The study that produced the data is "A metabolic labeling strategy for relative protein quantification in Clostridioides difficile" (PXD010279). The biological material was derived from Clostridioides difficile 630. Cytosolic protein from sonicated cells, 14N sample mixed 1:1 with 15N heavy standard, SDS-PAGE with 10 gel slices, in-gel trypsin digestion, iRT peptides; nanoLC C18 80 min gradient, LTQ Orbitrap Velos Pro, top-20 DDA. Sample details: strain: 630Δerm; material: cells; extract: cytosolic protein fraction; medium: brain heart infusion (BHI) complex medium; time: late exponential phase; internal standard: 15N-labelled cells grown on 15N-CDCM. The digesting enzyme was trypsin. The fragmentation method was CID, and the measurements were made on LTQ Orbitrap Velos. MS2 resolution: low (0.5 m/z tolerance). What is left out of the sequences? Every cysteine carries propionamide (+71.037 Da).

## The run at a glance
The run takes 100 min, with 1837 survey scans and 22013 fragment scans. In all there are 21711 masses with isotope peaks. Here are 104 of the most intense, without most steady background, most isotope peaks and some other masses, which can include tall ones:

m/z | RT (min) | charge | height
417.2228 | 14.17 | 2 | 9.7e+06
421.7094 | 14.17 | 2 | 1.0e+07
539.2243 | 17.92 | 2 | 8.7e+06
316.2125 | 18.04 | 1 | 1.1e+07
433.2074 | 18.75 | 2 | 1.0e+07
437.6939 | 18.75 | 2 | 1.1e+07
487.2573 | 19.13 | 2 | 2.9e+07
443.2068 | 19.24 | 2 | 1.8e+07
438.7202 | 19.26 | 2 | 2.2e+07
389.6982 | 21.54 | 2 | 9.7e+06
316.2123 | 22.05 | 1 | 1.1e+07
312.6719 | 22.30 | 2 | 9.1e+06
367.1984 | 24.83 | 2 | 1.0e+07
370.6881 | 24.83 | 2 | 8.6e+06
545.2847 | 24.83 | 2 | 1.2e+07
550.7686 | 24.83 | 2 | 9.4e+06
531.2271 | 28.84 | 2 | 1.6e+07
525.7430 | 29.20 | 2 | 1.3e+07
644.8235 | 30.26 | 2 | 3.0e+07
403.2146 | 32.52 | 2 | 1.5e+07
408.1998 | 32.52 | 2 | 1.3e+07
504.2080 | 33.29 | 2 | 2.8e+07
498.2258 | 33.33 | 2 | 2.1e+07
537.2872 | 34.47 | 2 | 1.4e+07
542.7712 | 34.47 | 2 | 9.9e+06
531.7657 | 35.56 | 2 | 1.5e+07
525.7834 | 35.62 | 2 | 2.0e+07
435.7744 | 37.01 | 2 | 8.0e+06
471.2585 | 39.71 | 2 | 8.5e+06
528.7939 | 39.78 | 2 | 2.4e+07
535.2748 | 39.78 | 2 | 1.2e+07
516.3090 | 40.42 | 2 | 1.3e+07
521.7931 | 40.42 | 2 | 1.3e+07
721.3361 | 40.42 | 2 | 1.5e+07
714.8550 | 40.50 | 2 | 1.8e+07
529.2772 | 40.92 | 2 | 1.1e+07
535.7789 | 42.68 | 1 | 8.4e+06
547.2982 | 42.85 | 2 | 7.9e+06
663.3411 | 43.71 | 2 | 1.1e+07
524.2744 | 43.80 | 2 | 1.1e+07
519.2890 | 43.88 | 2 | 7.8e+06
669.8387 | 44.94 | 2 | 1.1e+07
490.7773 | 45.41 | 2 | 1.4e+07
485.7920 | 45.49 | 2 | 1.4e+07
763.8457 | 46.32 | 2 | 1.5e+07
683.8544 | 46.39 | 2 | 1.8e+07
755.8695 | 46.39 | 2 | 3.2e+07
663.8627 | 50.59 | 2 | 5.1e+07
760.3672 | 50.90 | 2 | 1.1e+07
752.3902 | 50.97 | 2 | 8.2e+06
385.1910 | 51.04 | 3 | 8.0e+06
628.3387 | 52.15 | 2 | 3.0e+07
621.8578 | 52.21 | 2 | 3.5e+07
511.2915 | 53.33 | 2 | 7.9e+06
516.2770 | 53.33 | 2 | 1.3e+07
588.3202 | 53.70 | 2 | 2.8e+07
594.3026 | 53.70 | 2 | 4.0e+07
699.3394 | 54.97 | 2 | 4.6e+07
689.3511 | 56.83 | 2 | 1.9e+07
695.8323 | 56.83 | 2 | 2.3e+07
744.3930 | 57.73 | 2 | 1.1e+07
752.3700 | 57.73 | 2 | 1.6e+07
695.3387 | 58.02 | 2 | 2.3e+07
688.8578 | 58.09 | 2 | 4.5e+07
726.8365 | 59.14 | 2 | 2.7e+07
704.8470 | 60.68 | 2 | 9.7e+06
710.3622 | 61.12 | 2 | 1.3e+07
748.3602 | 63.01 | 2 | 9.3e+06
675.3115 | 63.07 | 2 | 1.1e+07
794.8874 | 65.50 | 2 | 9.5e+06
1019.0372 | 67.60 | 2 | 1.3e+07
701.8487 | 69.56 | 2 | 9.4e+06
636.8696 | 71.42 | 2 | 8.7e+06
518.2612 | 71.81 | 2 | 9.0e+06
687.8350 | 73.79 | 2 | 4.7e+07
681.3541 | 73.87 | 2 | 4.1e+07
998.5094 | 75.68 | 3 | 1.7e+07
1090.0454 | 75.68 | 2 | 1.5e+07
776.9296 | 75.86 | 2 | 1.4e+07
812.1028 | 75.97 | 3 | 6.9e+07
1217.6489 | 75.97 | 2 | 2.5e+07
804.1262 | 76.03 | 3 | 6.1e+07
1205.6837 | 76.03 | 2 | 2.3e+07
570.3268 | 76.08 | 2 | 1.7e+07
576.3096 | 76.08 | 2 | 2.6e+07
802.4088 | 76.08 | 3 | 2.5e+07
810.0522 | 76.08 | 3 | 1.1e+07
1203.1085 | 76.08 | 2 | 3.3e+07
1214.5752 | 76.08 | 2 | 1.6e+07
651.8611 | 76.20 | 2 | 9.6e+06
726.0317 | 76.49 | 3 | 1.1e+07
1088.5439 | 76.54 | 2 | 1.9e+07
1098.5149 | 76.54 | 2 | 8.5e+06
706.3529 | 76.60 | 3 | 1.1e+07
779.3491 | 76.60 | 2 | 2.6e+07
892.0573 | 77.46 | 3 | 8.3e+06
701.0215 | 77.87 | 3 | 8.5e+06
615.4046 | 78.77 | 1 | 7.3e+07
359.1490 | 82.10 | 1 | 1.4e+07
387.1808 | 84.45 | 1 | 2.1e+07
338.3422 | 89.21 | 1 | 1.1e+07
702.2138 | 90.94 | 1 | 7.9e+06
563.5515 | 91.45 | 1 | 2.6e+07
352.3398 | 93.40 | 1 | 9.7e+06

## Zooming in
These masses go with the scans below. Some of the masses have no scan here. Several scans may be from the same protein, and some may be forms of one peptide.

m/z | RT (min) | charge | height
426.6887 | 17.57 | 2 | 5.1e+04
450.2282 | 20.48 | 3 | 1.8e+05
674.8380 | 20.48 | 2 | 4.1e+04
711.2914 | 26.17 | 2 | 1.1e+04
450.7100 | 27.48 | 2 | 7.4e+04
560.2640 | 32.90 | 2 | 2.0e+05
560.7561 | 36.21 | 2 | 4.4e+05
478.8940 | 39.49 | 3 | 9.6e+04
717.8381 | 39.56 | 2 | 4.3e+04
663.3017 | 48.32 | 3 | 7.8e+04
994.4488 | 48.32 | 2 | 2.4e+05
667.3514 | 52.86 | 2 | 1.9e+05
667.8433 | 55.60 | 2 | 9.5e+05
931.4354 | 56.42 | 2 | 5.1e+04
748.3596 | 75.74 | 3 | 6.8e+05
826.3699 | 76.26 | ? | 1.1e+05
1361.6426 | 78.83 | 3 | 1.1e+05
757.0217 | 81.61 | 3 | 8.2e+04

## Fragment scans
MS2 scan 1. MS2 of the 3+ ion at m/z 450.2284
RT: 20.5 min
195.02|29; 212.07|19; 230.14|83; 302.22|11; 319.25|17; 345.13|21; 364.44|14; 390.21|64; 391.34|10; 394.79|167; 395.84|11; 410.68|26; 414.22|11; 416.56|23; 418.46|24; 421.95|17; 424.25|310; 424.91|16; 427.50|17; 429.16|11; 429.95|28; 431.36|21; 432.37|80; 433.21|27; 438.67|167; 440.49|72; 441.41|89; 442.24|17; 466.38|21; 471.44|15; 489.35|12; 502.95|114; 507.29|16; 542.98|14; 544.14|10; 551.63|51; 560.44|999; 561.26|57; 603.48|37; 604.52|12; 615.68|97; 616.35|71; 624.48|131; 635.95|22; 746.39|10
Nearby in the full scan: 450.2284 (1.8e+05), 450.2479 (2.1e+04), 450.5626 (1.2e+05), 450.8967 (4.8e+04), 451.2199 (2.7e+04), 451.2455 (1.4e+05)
Peak identities:
| m/z | ion |
|---|---|
| 560.44 | y11(2+) |
| 394.79 | y8(2+) |
| 624.48 | y12(2+) |
| 502.95 | y10(2+) |
| 615.68 | y12-18(2+) or y12-17(2+) |
| 230.14 | b2 |
| 390.21 | y4 |
| 561.26 | b5 |
| 603.48 | y6 |
| 345.13 | b3 |
| 604.52 | y6 13C |
| 391.34 | y4 13C |
| 746.39 | b7 |
Peptide call: TQDSEGKNVAATK, 0.99
Protein: Precursor of the S-layer proteins (slpA, Q183M8)

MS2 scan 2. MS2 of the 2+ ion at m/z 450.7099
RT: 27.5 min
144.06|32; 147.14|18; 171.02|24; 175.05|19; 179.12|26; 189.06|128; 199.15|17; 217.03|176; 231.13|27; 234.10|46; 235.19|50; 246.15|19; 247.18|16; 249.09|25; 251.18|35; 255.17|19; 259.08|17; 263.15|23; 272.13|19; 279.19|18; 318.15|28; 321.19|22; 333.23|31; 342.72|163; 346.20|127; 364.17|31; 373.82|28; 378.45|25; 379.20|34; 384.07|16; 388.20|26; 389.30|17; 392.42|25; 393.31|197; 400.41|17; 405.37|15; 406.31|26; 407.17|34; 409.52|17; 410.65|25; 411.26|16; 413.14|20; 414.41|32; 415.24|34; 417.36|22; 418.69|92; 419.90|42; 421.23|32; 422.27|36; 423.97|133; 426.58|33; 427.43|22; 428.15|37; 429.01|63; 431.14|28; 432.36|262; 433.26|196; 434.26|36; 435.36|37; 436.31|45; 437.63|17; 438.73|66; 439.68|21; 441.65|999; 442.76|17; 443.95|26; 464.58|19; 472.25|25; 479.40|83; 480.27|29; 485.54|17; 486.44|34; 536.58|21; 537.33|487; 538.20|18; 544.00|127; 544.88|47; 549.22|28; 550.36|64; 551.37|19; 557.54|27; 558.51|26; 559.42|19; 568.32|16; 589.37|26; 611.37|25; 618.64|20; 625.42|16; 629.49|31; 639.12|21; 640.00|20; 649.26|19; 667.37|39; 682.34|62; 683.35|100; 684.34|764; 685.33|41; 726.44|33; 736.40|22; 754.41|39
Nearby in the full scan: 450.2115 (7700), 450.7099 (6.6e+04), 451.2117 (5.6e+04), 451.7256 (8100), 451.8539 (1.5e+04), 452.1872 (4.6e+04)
Peak identities:
| m/z | ion |
|---|---|
| 441.65 | precursor-18(2+) |
| 684.34 | y6 |
| 537.33 | y5 |
| 393.31 | y7(2+) |
| 217.03 | b2 |
| 342.72 | y6(2+) |
| 189.06 | a2 |
| 346.20 | b3-18 |
| 234.10 | y2 |
| 685.33 | y6 13C |
| 754.41 | b7 |
| 421.23 | b4 |
| 364.17 | b3 |
| 333.23 | y3 |
| 538.20 | y5 13C |
Peptide call: DTFGM[Oxidation]VSK, 0.99
Protein: Precursor of the S-layer proteins (slpA, Q183M8)

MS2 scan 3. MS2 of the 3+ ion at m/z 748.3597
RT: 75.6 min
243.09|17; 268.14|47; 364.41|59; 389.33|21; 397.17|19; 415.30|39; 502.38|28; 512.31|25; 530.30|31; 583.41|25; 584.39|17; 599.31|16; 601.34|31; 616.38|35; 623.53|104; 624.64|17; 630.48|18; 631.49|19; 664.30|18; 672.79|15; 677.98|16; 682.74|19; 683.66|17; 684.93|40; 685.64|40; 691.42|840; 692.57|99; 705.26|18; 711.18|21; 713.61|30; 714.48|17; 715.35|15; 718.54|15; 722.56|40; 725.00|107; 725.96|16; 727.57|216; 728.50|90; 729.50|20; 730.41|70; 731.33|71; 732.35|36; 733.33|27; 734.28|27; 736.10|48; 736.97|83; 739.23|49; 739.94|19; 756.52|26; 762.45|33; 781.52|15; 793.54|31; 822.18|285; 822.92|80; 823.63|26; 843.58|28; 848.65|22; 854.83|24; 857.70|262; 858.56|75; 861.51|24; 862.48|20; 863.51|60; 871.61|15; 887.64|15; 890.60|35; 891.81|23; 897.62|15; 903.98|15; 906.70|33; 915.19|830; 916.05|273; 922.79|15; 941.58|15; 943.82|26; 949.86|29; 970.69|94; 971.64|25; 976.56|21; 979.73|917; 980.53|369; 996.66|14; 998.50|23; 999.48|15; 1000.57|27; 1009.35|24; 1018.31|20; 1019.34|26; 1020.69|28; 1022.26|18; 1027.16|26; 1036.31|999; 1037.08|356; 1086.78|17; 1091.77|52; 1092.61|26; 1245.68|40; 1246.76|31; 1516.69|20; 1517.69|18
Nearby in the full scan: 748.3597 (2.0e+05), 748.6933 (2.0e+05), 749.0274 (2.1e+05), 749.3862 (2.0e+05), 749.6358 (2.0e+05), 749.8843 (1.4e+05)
Peak identities:
| m/z | ion |
|---|---|
| 1036.31 | y17(2+) |
| 979.73 | y16(2+) |
| 691.42 | y17(3+) or y11(2+) |
| 915.19 | y15(2+) |
| 822.18 | y13(2+) |
| 857.70 | y14(2+) |
| 727.57 | y6 |
| 725.00 | y18(3+) |
| 623.53 | y10(2+) |
| 970.69 | y16-18(2+) |
| 728.50 | y6 13C |
| 364.41 | y6(2+) |
| 268.14 | b3-18 |
| 1245.68 | y10 |
| 415.30 | b4 |
| 890.60 | y7 |
| 601.34 | b6 |
| 530.30 | b5 |
| 1246.76 | y10 13C |
| 502.38 | y4 |
| 756.52 | y12(2+) |
| 512.31 | b5-18 |
| 861.51 | b8 |
| 998.50 | b9 |
| 389.33 | y3 |
| 999.48 | b9 13C |
Peptide call: ATLEDAMEHPEEYPQLTIR, 0.99
Protein: Formate acetyltransferase (plfB, Q189V5)

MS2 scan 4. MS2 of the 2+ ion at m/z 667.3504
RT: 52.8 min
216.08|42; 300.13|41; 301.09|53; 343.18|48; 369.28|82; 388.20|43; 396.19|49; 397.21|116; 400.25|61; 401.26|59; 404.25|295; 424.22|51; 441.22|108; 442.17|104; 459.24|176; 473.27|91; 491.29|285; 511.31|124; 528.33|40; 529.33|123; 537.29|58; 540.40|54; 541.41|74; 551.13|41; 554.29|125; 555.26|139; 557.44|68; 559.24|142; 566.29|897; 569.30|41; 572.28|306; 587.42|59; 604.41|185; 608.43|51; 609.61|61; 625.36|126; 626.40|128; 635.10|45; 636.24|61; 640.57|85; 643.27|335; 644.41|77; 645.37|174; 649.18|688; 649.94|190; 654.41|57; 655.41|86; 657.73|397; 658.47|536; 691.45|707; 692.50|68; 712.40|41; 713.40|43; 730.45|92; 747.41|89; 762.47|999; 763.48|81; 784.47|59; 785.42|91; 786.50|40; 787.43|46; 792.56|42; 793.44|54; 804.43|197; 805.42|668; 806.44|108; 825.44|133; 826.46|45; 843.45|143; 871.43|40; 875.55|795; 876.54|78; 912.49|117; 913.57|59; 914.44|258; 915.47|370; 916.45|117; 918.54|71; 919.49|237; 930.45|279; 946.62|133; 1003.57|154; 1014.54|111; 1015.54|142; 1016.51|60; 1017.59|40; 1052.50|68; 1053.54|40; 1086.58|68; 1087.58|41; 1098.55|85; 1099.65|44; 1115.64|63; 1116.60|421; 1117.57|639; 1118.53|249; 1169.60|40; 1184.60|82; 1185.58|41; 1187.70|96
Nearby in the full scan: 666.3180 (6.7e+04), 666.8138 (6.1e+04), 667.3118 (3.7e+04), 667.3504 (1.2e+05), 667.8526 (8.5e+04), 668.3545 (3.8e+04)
Peak identities:
| m/z | ion |
|---|---|
| 762.47 | y8 |
| 875.55 | y9 |
| 691.45 | y7 |
| 1117.57 | y12 |
| 658.47 | precursor-18(2+) |
| 1116.60 | b12 |
| 643.27 | b7 |
| 572.28 | b6 |
| 404.25 | y4 |
| 491.29 | y5 |
| 930.45 | b10 |
| 1118.53 | y12 13C |
| 604.41 | y6 |
| 459.24 | b5 |
| 1003.57 | y11 |
| 843.45 | b9 |
| 559.24 | y12(2+) |
| 555.26 | b6-17 |
| 825.44 | b9-18 |
| 946.62 | y10 |
| 625.36 | b7-18 |
| 554.29 | b6-18 |
| 912.49 | b10-18 |
| 441.22 | b5-18 |
| 1187.70 | b13 |
| 730.45 | b8 |
| 473.27 | y5-18 |
| 1098.55 | b12-18 |
| 763.48 | y8 13C |
| 876.54 | y9 13C |
| 644.41 | b7 13C |
| 692.50 | y7 13C |
| 587.42 | y6-17 |
| 713.40 | b8-17 |
| 388.20 | b4 |
| 300.13 | y3-17 |
| 712.40 | b8-18 |
| 1169.60 | b13-18 |
Peptide call: DTNGALASLSSVAK, 0.99
Protein: Formate acetyltransferase (plfB, Q189V5)

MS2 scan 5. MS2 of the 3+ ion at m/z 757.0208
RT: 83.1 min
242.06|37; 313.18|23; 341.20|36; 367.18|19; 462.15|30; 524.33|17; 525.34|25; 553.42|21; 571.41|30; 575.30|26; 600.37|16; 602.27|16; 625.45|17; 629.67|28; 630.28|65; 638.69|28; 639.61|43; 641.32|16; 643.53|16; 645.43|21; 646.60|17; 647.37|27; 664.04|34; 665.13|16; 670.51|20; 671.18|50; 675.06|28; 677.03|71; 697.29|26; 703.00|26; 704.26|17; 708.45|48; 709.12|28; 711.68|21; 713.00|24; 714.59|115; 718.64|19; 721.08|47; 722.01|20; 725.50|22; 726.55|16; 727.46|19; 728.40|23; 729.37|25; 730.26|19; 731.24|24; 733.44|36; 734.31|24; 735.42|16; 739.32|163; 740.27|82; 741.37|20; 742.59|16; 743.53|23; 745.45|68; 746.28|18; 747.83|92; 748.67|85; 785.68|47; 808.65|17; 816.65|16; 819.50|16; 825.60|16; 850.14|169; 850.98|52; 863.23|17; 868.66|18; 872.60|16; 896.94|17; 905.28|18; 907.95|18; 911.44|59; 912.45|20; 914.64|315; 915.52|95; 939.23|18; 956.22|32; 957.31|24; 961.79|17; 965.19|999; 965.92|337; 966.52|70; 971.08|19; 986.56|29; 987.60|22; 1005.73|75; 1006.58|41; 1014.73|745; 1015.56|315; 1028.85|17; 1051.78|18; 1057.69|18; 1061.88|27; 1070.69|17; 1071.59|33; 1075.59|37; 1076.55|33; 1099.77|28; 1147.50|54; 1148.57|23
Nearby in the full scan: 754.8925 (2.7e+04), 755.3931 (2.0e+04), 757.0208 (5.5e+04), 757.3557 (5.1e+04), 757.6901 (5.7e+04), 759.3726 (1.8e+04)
Peak identities:
| m/z | ion |
|---|---|
| 965.19 | y15(2+) |
| 1014.73 | y16(2+) |
| 914.64 | y14(2+) |
| 850.14 | y13(2+) |
| 714.59 | y17(3+) |
| 747.83 | b13(2+) |
| 721.08 | y11(2+) |
| 242.06 | b3 |
| 341.20 | b4 |
| 571.41 | b6 |
Peptide call: AGIVTEEELQEYMDHFVMK, 0.99
Protein: Formate acetyltransferase (plfB, Q189V5)

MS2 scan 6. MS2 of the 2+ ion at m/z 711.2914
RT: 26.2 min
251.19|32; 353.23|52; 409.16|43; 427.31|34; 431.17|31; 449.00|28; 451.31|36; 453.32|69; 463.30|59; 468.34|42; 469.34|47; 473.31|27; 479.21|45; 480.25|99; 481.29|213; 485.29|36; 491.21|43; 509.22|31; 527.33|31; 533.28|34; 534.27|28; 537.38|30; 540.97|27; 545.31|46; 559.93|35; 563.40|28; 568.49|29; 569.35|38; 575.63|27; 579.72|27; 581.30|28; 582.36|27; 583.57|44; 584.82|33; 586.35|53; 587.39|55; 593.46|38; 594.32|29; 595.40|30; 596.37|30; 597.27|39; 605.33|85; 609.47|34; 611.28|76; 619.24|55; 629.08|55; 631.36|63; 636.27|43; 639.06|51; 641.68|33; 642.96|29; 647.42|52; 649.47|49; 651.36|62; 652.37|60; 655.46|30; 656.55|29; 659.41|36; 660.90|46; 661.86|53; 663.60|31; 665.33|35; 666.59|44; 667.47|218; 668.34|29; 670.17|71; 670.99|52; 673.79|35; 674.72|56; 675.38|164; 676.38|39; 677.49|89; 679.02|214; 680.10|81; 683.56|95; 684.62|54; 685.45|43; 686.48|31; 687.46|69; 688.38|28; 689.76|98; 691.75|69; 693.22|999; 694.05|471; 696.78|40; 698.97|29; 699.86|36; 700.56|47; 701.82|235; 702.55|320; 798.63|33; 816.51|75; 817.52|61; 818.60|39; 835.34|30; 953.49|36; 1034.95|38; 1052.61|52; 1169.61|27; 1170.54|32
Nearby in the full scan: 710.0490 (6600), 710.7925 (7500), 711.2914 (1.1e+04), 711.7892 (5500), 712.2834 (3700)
Peak identities: none made
Peptide call: not identified

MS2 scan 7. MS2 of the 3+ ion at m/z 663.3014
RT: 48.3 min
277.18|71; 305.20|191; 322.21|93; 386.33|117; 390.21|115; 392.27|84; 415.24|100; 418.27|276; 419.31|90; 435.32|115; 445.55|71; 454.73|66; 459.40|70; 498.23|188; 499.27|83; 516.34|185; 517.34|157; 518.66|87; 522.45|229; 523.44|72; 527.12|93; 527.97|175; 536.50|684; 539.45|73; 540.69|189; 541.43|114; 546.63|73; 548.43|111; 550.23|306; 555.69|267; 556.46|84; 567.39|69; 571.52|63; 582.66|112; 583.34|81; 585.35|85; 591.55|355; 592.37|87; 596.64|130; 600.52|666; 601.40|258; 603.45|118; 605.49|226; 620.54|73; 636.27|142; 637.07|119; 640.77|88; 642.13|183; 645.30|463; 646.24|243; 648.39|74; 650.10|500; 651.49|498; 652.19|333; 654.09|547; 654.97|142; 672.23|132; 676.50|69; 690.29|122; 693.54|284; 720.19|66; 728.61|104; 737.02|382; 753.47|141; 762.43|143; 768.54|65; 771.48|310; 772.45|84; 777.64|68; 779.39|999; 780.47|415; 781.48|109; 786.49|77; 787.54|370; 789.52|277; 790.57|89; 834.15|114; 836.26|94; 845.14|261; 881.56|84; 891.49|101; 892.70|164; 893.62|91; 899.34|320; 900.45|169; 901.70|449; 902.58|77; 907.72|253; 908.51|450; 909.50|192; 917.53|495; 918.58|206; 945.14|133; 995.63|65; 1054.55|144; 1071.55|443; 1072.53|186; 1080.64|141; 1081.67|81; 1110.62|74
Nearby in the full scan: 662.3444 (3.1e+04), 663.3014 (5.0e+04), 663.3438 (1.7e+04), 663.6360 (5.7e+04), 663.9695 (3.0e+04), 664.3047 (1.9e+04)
Peak identities:
| m/z | ion |
|---|---|
| 779.39 | y6 |
| 536.50 | y8(2+) |
| 600.52 | y9(2+) |
| 650.10 | y10(2+) |
| 917.53 | b9 |
| 908.51 | y7 |
| 901.70 | y15(2+) |
| 1071.55 | y8 |
| 780.47 | y6 13C |
| 737.02 | y12(2+) |
| 787.54 | y13(2+) |
| 550.23 | y4 |
| 693.54 | y11(2+) |
| 789.52 | b8 |
| 418.27 | y3-17 |
| 845.14 | y14(2+) |
| 907.72 | b16(2+) |
| 605.49 | b11(2+) |
| 918.58 | b9 13C |
| 909.50 | y7 13C |
| 305.20 | y2-17 |
| 1072.53 | y8 13C |
| 516.34 | b5 |
| 762.43 | y6-17 |
| 1080.64 | b10 |
| 945.14 | y16(2+) |
| 603.45 | b6 |
| 435.32 | y3 |
| 834.15 | b15(2+) |
| 415.24 | b4 |
| 322.21 | y2 |
| 419.31 | y3-17 13C |
| 790.57 | b8 13C |
| 585.35 | b6-18 |
| 1081.67 | b10 13C |
| 648.39 | y5-17 |
| 459.40 | b9(2+) |
| 777.64 | b14(2+) |
| 454.73 | y7(2+) |
| 720.19 | b13(2+) |
| 768.54 | b14-18(2+) |
Peptide call: VSIDTSSVQYENDDLM[Oxidation]R, 0.99
Protein: Formate acetyltransferase (plfB, Q189V5)

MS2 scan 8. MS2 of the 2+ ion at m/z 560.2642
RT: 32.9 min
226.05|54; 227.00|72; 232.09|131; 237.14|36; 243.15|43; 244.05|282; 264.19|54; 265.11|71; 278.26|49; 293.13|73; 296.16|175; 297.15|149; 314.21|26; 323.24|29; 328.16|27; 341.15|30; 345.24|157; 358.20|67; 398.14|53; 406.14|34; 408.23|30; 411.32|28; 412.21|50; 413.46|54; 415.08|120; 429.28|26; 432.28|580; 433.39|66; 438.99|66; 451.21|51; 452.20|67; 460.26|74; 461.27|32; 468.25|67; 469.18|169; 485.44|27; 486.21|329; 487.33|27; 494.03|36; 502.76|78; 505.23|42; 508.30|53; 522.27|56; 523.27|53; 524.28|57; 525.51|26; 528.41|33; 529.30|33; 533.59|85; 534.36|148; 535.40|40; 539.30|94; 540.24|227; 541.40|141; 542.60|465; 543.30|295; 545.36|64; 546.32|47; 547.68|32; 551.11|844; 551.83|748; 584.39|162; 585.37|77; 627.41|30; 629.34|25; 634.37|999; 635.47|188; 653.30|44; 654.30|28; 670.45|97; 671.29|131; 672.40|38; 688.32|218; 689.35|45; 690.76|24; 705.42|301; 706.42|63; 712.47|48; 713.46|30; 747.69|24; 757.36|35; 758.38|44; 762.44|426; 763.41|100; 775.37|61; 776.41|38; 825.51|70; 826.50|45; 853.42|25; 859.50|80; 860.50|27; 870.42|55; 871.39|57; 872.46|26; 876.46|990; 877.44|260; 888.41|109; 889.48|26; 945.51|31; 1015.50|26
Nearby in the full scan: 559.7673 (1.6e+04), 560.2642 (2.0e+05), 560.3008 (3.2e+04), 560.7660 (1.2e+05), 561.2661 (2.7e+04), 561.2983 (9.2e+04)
Peak identities:
| m/z | ion |
|---|---|
| 634.37 | y6 |
| 876.46 | y9 |
| 551.11 | precursor-18(2+) |
| 432.28 | y4 |
| 762.44 | y8 |
| 486.21 | b5 |
| 705.42 | y7 |
| 244.05 | b2 |
| 877.44 | y9 13C |
| 540.24 | b6-17 |
| 688.32 | b7 |
| 635.47 | y6 13C |
| 469.18 | b5-17 |
| 345.24 | y3 |
| 671.29 | b7-17 |
| 232.09 | y2 |
| 415.08 | b4 |
| 888.41 | b9 |
| 763.41 | y8 13C |
| 539.30 | b6-18 |
| 227.00 | b2-17 |
| 358.20 | b3 |
| 468.25 | b5-18 |
| 433.39 | y4 13C |
| 545.36 | y5-18 |
| 706.42 | y7 13C |
| 775.37 | b8 |
| 871.39 | b9-17 |
| 870.42 | b9-18 |
| 226.05 | b2-18 |
| 398.14 | b4-17 |
| 689.35 | b7 13C |
| 758.38 | b8-17 |
| 672.40 | b7-17 13C |
| 776.41 | b8 13C |
| 757.36 | b8-18 |
| 945.51 | b10 |
| 341.15 | b3-17 |
| 487.33 | b5 13C |
| 872.46 | b9-17 13C |
| 889.48 | b9 13C |
Peptide call: DQNGAAMSLGR, 0.99
Protein: Formate acetyltransferase (plfB, Q189V5)

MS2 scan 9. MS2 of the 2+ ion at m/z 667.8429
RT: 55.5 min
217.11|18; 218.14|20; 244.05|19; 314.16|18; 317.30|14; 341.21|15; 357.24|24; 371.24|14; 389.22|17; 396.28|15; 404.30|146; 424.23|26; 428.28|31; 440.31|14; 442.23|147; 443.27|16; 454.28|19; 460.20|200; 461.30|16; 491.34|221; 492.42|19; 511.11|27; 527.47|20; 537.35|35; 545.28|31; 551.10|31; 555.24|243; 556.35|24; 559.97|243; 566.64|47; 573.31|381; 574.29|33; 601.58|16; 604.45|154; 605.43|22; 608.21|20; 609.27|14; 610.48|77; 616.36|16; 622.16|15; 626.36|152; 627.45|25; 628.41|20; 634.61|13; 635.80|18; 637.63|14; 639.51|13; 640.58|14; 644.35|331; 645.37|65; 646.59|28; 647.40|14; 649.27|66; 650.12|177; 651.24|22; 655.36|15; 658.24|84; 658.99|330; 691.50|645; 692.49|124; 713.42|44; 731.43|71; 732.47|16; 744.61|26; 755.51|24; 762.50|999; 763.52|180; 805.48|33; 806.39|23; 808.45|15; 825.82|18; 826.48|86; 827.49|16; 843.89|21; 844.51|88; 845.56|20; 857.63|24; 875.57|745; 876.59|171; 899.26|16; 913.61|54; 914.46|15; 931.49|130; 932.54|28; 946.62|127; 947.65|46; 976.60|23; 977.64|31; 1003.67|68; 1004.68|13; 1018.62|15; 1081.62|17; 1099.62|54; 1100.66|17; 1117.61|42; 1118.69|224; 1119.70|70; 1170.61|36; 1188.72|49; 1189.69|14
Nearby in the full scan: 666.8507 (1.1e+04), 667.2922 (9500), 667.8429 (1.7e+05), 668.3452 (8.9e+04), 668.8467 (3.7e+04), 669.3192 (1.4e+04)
Against scan 4, the neutral mass is about 0.98 Da heavier. Shared peaks include scan 4's y4, y5, y6, y7, y8, y9, y10 and y11.
Peak identities:
| m/z | ion |
|---|---|
| 762.50 | y8 |
| 875.57 | y9 |
| 691.50 | y7 |
| 573.31 | b6 |
| 644.35 | b7 |
| 658.99 | precursor-18(2+) |
| 555.24 | b6-18 |
| 559.97 | y12(2+) |
| 1118.69 | y12 |
| 491.34 | y5 |
| 460.20 | b5 |
| 763.52 | y8 13C |
| 876.59 | y9 13C |
| 604.45 | y6 |
| 626.36 | b7-18 |
| 442.23 | b5-18 |
| 404.30 | y4 |
| 931.49 | b10 |
| 946.62 | y10 |
| 692.49 | y7 13C |
| 844.51 | b9 |
| 826.48 | b9-18 |
| 610.48 | y13(2+) |
| 731.43 | b8 |
| 1119.70 | y12 13C |
| 1003.67 | y11 |
| 645.37 | b7 13C |
| 913.61 | b10-18 |
| 1099.62 | b12-18 |
| 1188.72 | b13 |
| 947.65 | y10 13C |
| 713.42 | b8-18 |
| 1117.61 | b12 |
| 1170.61 | b13-18 |
| 574.29 | b6 13C |
| 545.28 | a6 |
| 932.54 | b10 13C |
| 857.63 | y9-18 |
| 605.43 | y6 13C |
| 845.56 | b9 13C |
| 218.14 | y2 |
| 492.42 | y5 13C |
| 732.47 | b8 13C |
| 461.30 | b5 13C |
| 1189.69 | b13 13C |
| 1004.68 | y11 13C |
Peptide call: DTN[Deamidated]GALASLSSVAK, 0.98
Protein: Formate acetyltransferase (plfB, Q189V5)

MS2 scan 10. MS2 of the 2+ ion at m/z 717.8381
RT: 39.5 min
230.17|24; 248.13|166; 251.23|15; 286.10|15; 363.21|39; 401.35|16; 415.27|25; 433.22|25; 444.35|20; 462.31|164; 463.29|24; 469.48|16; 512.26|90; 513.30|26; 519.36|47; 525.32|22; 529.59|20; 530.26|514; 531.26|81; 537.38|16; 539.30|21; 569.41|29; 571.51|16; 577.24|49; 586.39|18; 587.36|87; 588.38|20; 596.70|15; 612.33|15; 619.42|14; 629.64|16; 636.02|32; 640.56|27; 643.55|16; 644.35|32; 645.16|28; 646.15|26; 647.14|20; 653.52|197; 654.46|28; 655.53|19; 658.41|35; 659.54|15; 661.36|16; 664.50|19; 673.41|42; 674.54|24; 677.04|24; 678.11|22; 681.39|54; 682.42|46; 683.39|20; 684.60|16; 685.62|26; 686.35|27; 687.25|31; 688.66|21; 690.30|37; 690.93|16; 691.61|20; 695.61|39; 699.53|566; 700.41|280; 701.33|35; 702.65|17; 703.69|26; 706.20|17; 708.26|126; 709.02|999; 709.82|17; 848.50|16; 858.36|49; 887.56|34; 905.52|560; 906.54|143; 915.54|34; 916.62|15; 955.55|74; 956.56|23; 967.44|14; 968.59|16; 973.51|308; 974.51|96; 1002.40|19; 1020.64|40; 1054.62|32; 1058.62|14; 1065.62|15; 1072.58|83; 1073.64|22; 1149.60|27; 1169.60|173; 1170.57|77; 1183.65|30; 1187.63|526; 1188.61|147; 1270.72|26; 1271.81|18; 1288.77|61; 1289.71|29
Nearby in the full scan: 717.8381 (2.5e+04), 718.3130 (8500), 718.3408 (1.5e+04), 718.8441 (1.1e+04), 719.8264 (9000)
Peak identities:
| m/z | ion |
|---|---|
| 709.02 | precursor-18(2+) |
| 905.52 | y9 |
| 1187.63 | b11 |
| 530.26 | b4 |
| 973.51 | b9 |
| 653.52 | y12(2+) |
| 1169.60 | b11-18 |
| 248.13 | y2 |
| 462.31 | y4 |
| 1188.61 | b11 13C |
| 906.54 | y9 13C |
| 974.51 | b9 13C |
| 512.26 | b4-18 |
| 587.36 | b5 |
| 1072.58 | b10 |
| 531.26 | b4 13C |
| 955.55 | b9-18 |
| 577.24 | y5 |
| 858.36 | b8 |
| 673.41 | y6-17 |
| 1020.64 | y10 |
| 363.21 | y3 |
| 690.30 | y6 |
| 887.56 | y9-18 |
| 644.35 | b6 |
| 1054.62 | b10-18 |
| 569.41 | b5-18 |
| 1149.60 | y11 |
| 1270.72 | b12-18 |
| 415.27 | b3 |
| 463.29 | y4 13C |
| 674.54 | y6-17 13C |
| 230.17 | y2-18 |
| 1073.64 | b10 13C |
| 588.38 | b5 13C |
| 1271.81 | b12-18 13C |
Peptide call: EREN[Deamidated]GGTLDVDTK, 0.99
Protein: Formate acetyltransferase (plfB, Q189V5)

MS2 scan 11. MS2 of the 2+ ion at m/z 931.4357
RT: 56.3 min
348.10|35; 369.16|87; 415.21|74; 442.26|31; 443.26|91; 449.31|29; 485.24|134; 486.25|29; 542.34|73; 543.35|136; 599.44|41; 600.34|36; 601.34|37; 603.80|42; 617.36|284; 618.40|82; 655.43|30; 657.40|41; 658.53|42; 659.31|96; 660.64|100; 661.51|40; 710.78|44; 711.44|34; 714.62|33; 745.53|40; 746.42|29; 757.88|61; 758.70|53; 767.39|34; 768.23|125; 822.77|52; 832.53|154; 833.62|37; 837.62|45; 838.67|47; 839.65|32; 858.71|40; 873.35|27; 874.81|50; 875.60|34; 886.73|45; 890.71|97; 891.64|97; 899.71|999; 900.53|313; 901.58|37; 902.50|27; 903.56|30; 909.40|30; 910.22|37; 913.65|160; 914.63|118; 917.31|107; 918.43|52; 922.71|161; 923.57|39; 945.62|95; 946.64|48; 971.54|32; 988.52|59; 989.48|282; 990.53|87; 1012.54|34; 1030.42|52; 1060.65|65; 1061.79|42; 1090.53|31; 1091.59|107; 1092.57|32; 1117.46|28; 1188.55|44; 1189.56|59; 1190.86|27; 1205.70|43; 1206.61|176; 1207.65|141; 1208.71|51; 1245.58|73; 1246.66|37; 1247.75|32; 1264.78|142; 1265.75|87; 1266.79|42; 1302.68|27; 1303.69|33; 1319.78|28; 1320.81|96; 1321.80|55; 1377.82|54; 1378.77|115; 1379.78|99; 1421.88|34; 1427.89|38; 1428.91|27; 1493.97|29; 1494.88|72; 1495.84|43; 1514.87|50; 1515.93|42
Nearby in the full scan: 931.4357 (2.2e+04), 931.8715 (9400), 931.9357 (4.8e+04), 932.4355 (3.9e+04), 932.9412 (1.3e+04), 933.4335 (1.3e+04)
Peak identities:
| m/z | ion |
|---|---|
| 617.36 | y6 |
| 922.71 | precursor-18(2+) |
| 832.53 | y8 |
| 1264.78 | y12 |
| 1207.65 | y11 |
| 917.31 | b8 |
| 945.62 | y9 |
| 1265.75 | y12 13C |
| 618.40 | y6 13C |
| 1245.58 | b11 |
| 1060.65 | y10 |
| 1030.42 | b9 |
| 918.43 | b8 13C |
| 1208.71 | y11 13C |
| 946.64 | y9 13C |
| 1061.79 | y10 13C |
| 599.44 | y6-18 |
| 745.53 | y7 |
| 833.62 | y8 13C |
| 1012.54 | b9-18 |
| 655.43 | b6 |
| 449.31 | y4 |
| 1117.46 | b10 |
Peptide call: M[Oxidation]AESYGFDISKPATNSK, 0.99
Protein: Formate acetyltransferase (plfB, Q189V5)

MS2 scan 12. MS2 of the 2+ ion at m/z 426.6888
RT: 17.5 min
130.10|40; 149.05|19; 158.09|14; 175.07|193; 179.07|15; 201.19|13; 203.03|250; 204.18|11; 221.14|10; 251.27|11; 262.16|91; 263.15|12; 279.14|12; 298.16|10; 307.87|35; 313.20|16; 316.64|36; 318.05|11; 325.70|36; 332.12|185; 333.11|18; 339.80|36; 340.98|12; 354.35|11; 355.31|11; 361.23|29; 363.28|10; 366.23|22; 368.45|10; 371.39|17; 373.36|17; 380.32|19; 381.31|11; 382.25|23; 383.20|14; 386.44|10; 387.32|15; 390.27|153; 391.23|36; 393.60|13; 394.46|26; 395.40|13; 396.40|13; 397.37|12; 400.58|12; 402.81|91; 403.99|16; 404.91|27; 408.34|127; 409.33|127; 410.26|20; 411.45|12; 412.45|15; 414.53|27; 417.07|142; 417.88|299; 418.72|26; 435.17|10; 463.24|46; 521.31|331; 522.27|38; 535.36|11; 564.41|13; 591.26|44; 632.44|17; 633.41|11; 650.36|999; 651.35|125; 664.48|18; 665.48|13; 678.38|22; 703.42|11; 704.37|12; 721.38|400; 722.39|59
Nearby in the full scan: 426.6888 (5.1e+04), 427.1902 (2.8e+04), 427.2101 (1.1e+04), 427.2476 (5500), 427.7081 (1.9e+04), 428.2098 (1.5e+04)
Peak identities:
| m/z | ion |
|---|---|
| 650.36 | y5 |
| 721.38 | y6 |
| 521.31 | y4 |
| 417.88 | precursor-18(2+) |
| 203.03 | b2 |
| 175.07 | y1 or a2 |
| 332.12 | b3 |
| 390.27 | y3 |
| 651.35 | y5 13C |
| 262.16 | y2 |
| 722.39 | y6 13C |
| 463.24 | b4 |
| 591.26 | b5 |
| 522.27 | y4 13C |
| 391.23 | y3 13C |
| 325.70 | y5(2+) |
| 361.23 | y6(2+) |
| 678.38 | b6 |
Peptide call: MAEMQSR, 0.99
Protein: Heat shock protein 90 (Heat shock protein HtpG)(High temperature protein G) (htpG, Q18D10)

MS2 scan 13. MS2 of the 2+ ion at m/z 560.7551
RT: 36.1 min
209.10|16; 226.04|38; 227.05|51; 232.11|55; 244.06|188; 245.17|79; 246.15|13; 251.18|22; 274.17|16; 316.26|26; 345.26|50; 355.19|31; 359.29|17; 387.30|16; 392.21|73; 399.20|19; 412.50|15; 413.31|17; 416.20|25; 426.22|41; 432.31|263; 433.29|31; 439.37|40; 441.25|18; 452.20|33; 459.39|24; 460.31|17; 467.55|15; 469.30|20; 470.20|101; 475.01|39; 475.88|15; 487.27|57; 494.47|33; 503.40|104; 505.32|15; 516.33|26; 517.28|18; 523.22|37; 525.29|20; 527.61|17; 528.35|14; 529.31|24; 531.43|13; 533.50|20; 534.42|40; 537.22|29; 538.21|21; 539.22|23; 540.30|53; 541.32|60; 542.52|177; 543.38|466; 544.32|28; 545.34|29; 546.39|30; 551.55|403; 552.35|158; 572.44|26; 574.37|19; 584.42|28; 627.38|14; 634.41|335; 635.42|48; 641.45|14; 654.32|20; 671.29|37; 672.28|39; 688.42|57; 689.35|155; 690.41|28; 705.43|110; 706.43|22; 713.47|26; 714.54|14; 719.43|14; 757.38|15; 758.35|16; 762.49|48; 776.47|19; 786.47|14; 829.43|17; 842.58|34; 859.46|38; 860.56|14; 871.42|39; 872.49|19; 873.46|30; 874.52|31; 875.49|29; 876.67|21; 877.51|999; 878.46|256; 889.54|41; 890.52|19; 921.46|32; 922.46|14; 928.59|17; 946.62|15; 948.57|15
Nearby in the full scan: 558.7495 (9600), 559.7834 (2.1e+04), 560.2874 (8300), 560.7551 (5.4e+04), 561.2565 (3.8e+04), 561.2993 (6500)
Against scan 8, the neutral mass is about 0.98 Da heavier. Shared peaks include that scan's b2, y2, y3, y4, y6, y7 and y8.
Peak identities:
| m/z | ion |
|---|---|
| 877.51 | y9 |
| 551.55 | precursor-18(2+) |
| 634.41 | y6 |
| 432.31 | y4 |
| 878.46 | y9 13C |
| 244.06 | b2 |
| 689.35 | b7 |
| 705.43 | y7 |
| 503.40 | y10(2+) |
| 470.20 | b5-17 |
| 541.32 | b6-17 |
| 688.42 | y7-17 |
| 487.27 | b5 |
| 232.11 | y2 |
| 540.30 | b6-18 |
| 227.05 | b2-17 |
| 345.26 | y3 |
| 762.49 | y8 |
| 635.42 | y6 13C |
| 889.54 | b9 |
| 672.28 | b7-17 |
| 871.42 | b9-18 |
| 859.46 | y9-18 |
| 671.29 | b7-18 |
| 433.29 | y4 13C |
| 545.34 | y5-18 |
| 690.41 | b7 13C |
| 416.20 | b4 |
| 706.43 | y7 13C |
| 469.30 | b5-18 |
| 890.52 | b9 13C |
| 860.56 | y9-18 13C |
Peptide call: DQN[Deamidated]GAAMSLGR, 0.99
Protein: Formate acetyltransferase (plfB, Q189V5)

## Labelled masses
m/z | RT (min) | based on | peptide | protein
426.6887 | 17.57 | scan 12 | MAEMQSR | htpG
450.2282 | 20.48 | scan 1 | TQDSEGKNVAATK | slpA
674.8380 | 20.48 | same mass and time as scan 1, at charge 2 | TQDSEGKNVAATK | slpA
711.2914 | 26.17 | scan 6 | unassigned | -
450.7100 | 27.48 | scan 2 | DTFGM[Oxidation]VSK | slpA
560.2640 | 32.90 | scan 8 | DQNGAAMSLGR | plfB
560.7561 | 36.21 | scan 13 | DQN[Deamidated]GAAMSLGR | plfB
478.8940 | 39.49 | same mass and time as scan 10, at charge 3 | EREN[Deamidated]GGTLDVDTK | plfB
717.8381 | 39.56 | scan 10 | EREN[Deamidated]GGTLDVDTK | plfB
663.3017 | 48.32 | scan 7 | VSIDTSSVQYENDDLM[Oxidation]R | plfB
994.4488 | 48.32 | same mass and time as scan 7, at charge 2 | VSIDTSSVQYENDDLM[Oxidation]R | plfB
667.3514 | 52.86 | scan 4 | DTNGALASLSSVAK | plfB
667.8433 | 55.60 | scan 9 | DTN[Deamidated]GALASLSSVAK | plfB
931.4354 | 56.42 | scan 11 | M[Oxidation]AESYGFDISKPATNSK | plfB
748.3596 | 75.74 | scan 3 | ATLEDAMEHPEEYPQLTIR | plfB
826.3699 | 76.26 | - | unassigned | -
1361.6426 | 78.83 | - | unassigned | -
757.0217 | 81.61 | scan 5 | AGIVTEEELQEYMDHFVMK | plfB

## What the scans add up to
- Scans 1 and 2: 2 peptides of Precursor of the S-layer proteins (slpA, Q183M8). These scans cover residues 146-166 of its 719 residues.
- Scans 3, 4, 5, 7, 8, 9, 10, 11 and 13: 7 peptides of Formate acetyltransferase (plfB, Q189V5). These scans cover residues 57-69, 225-241, 257-267, 282-300, 379-395, 628-641 and 696-714 of its 743 residues.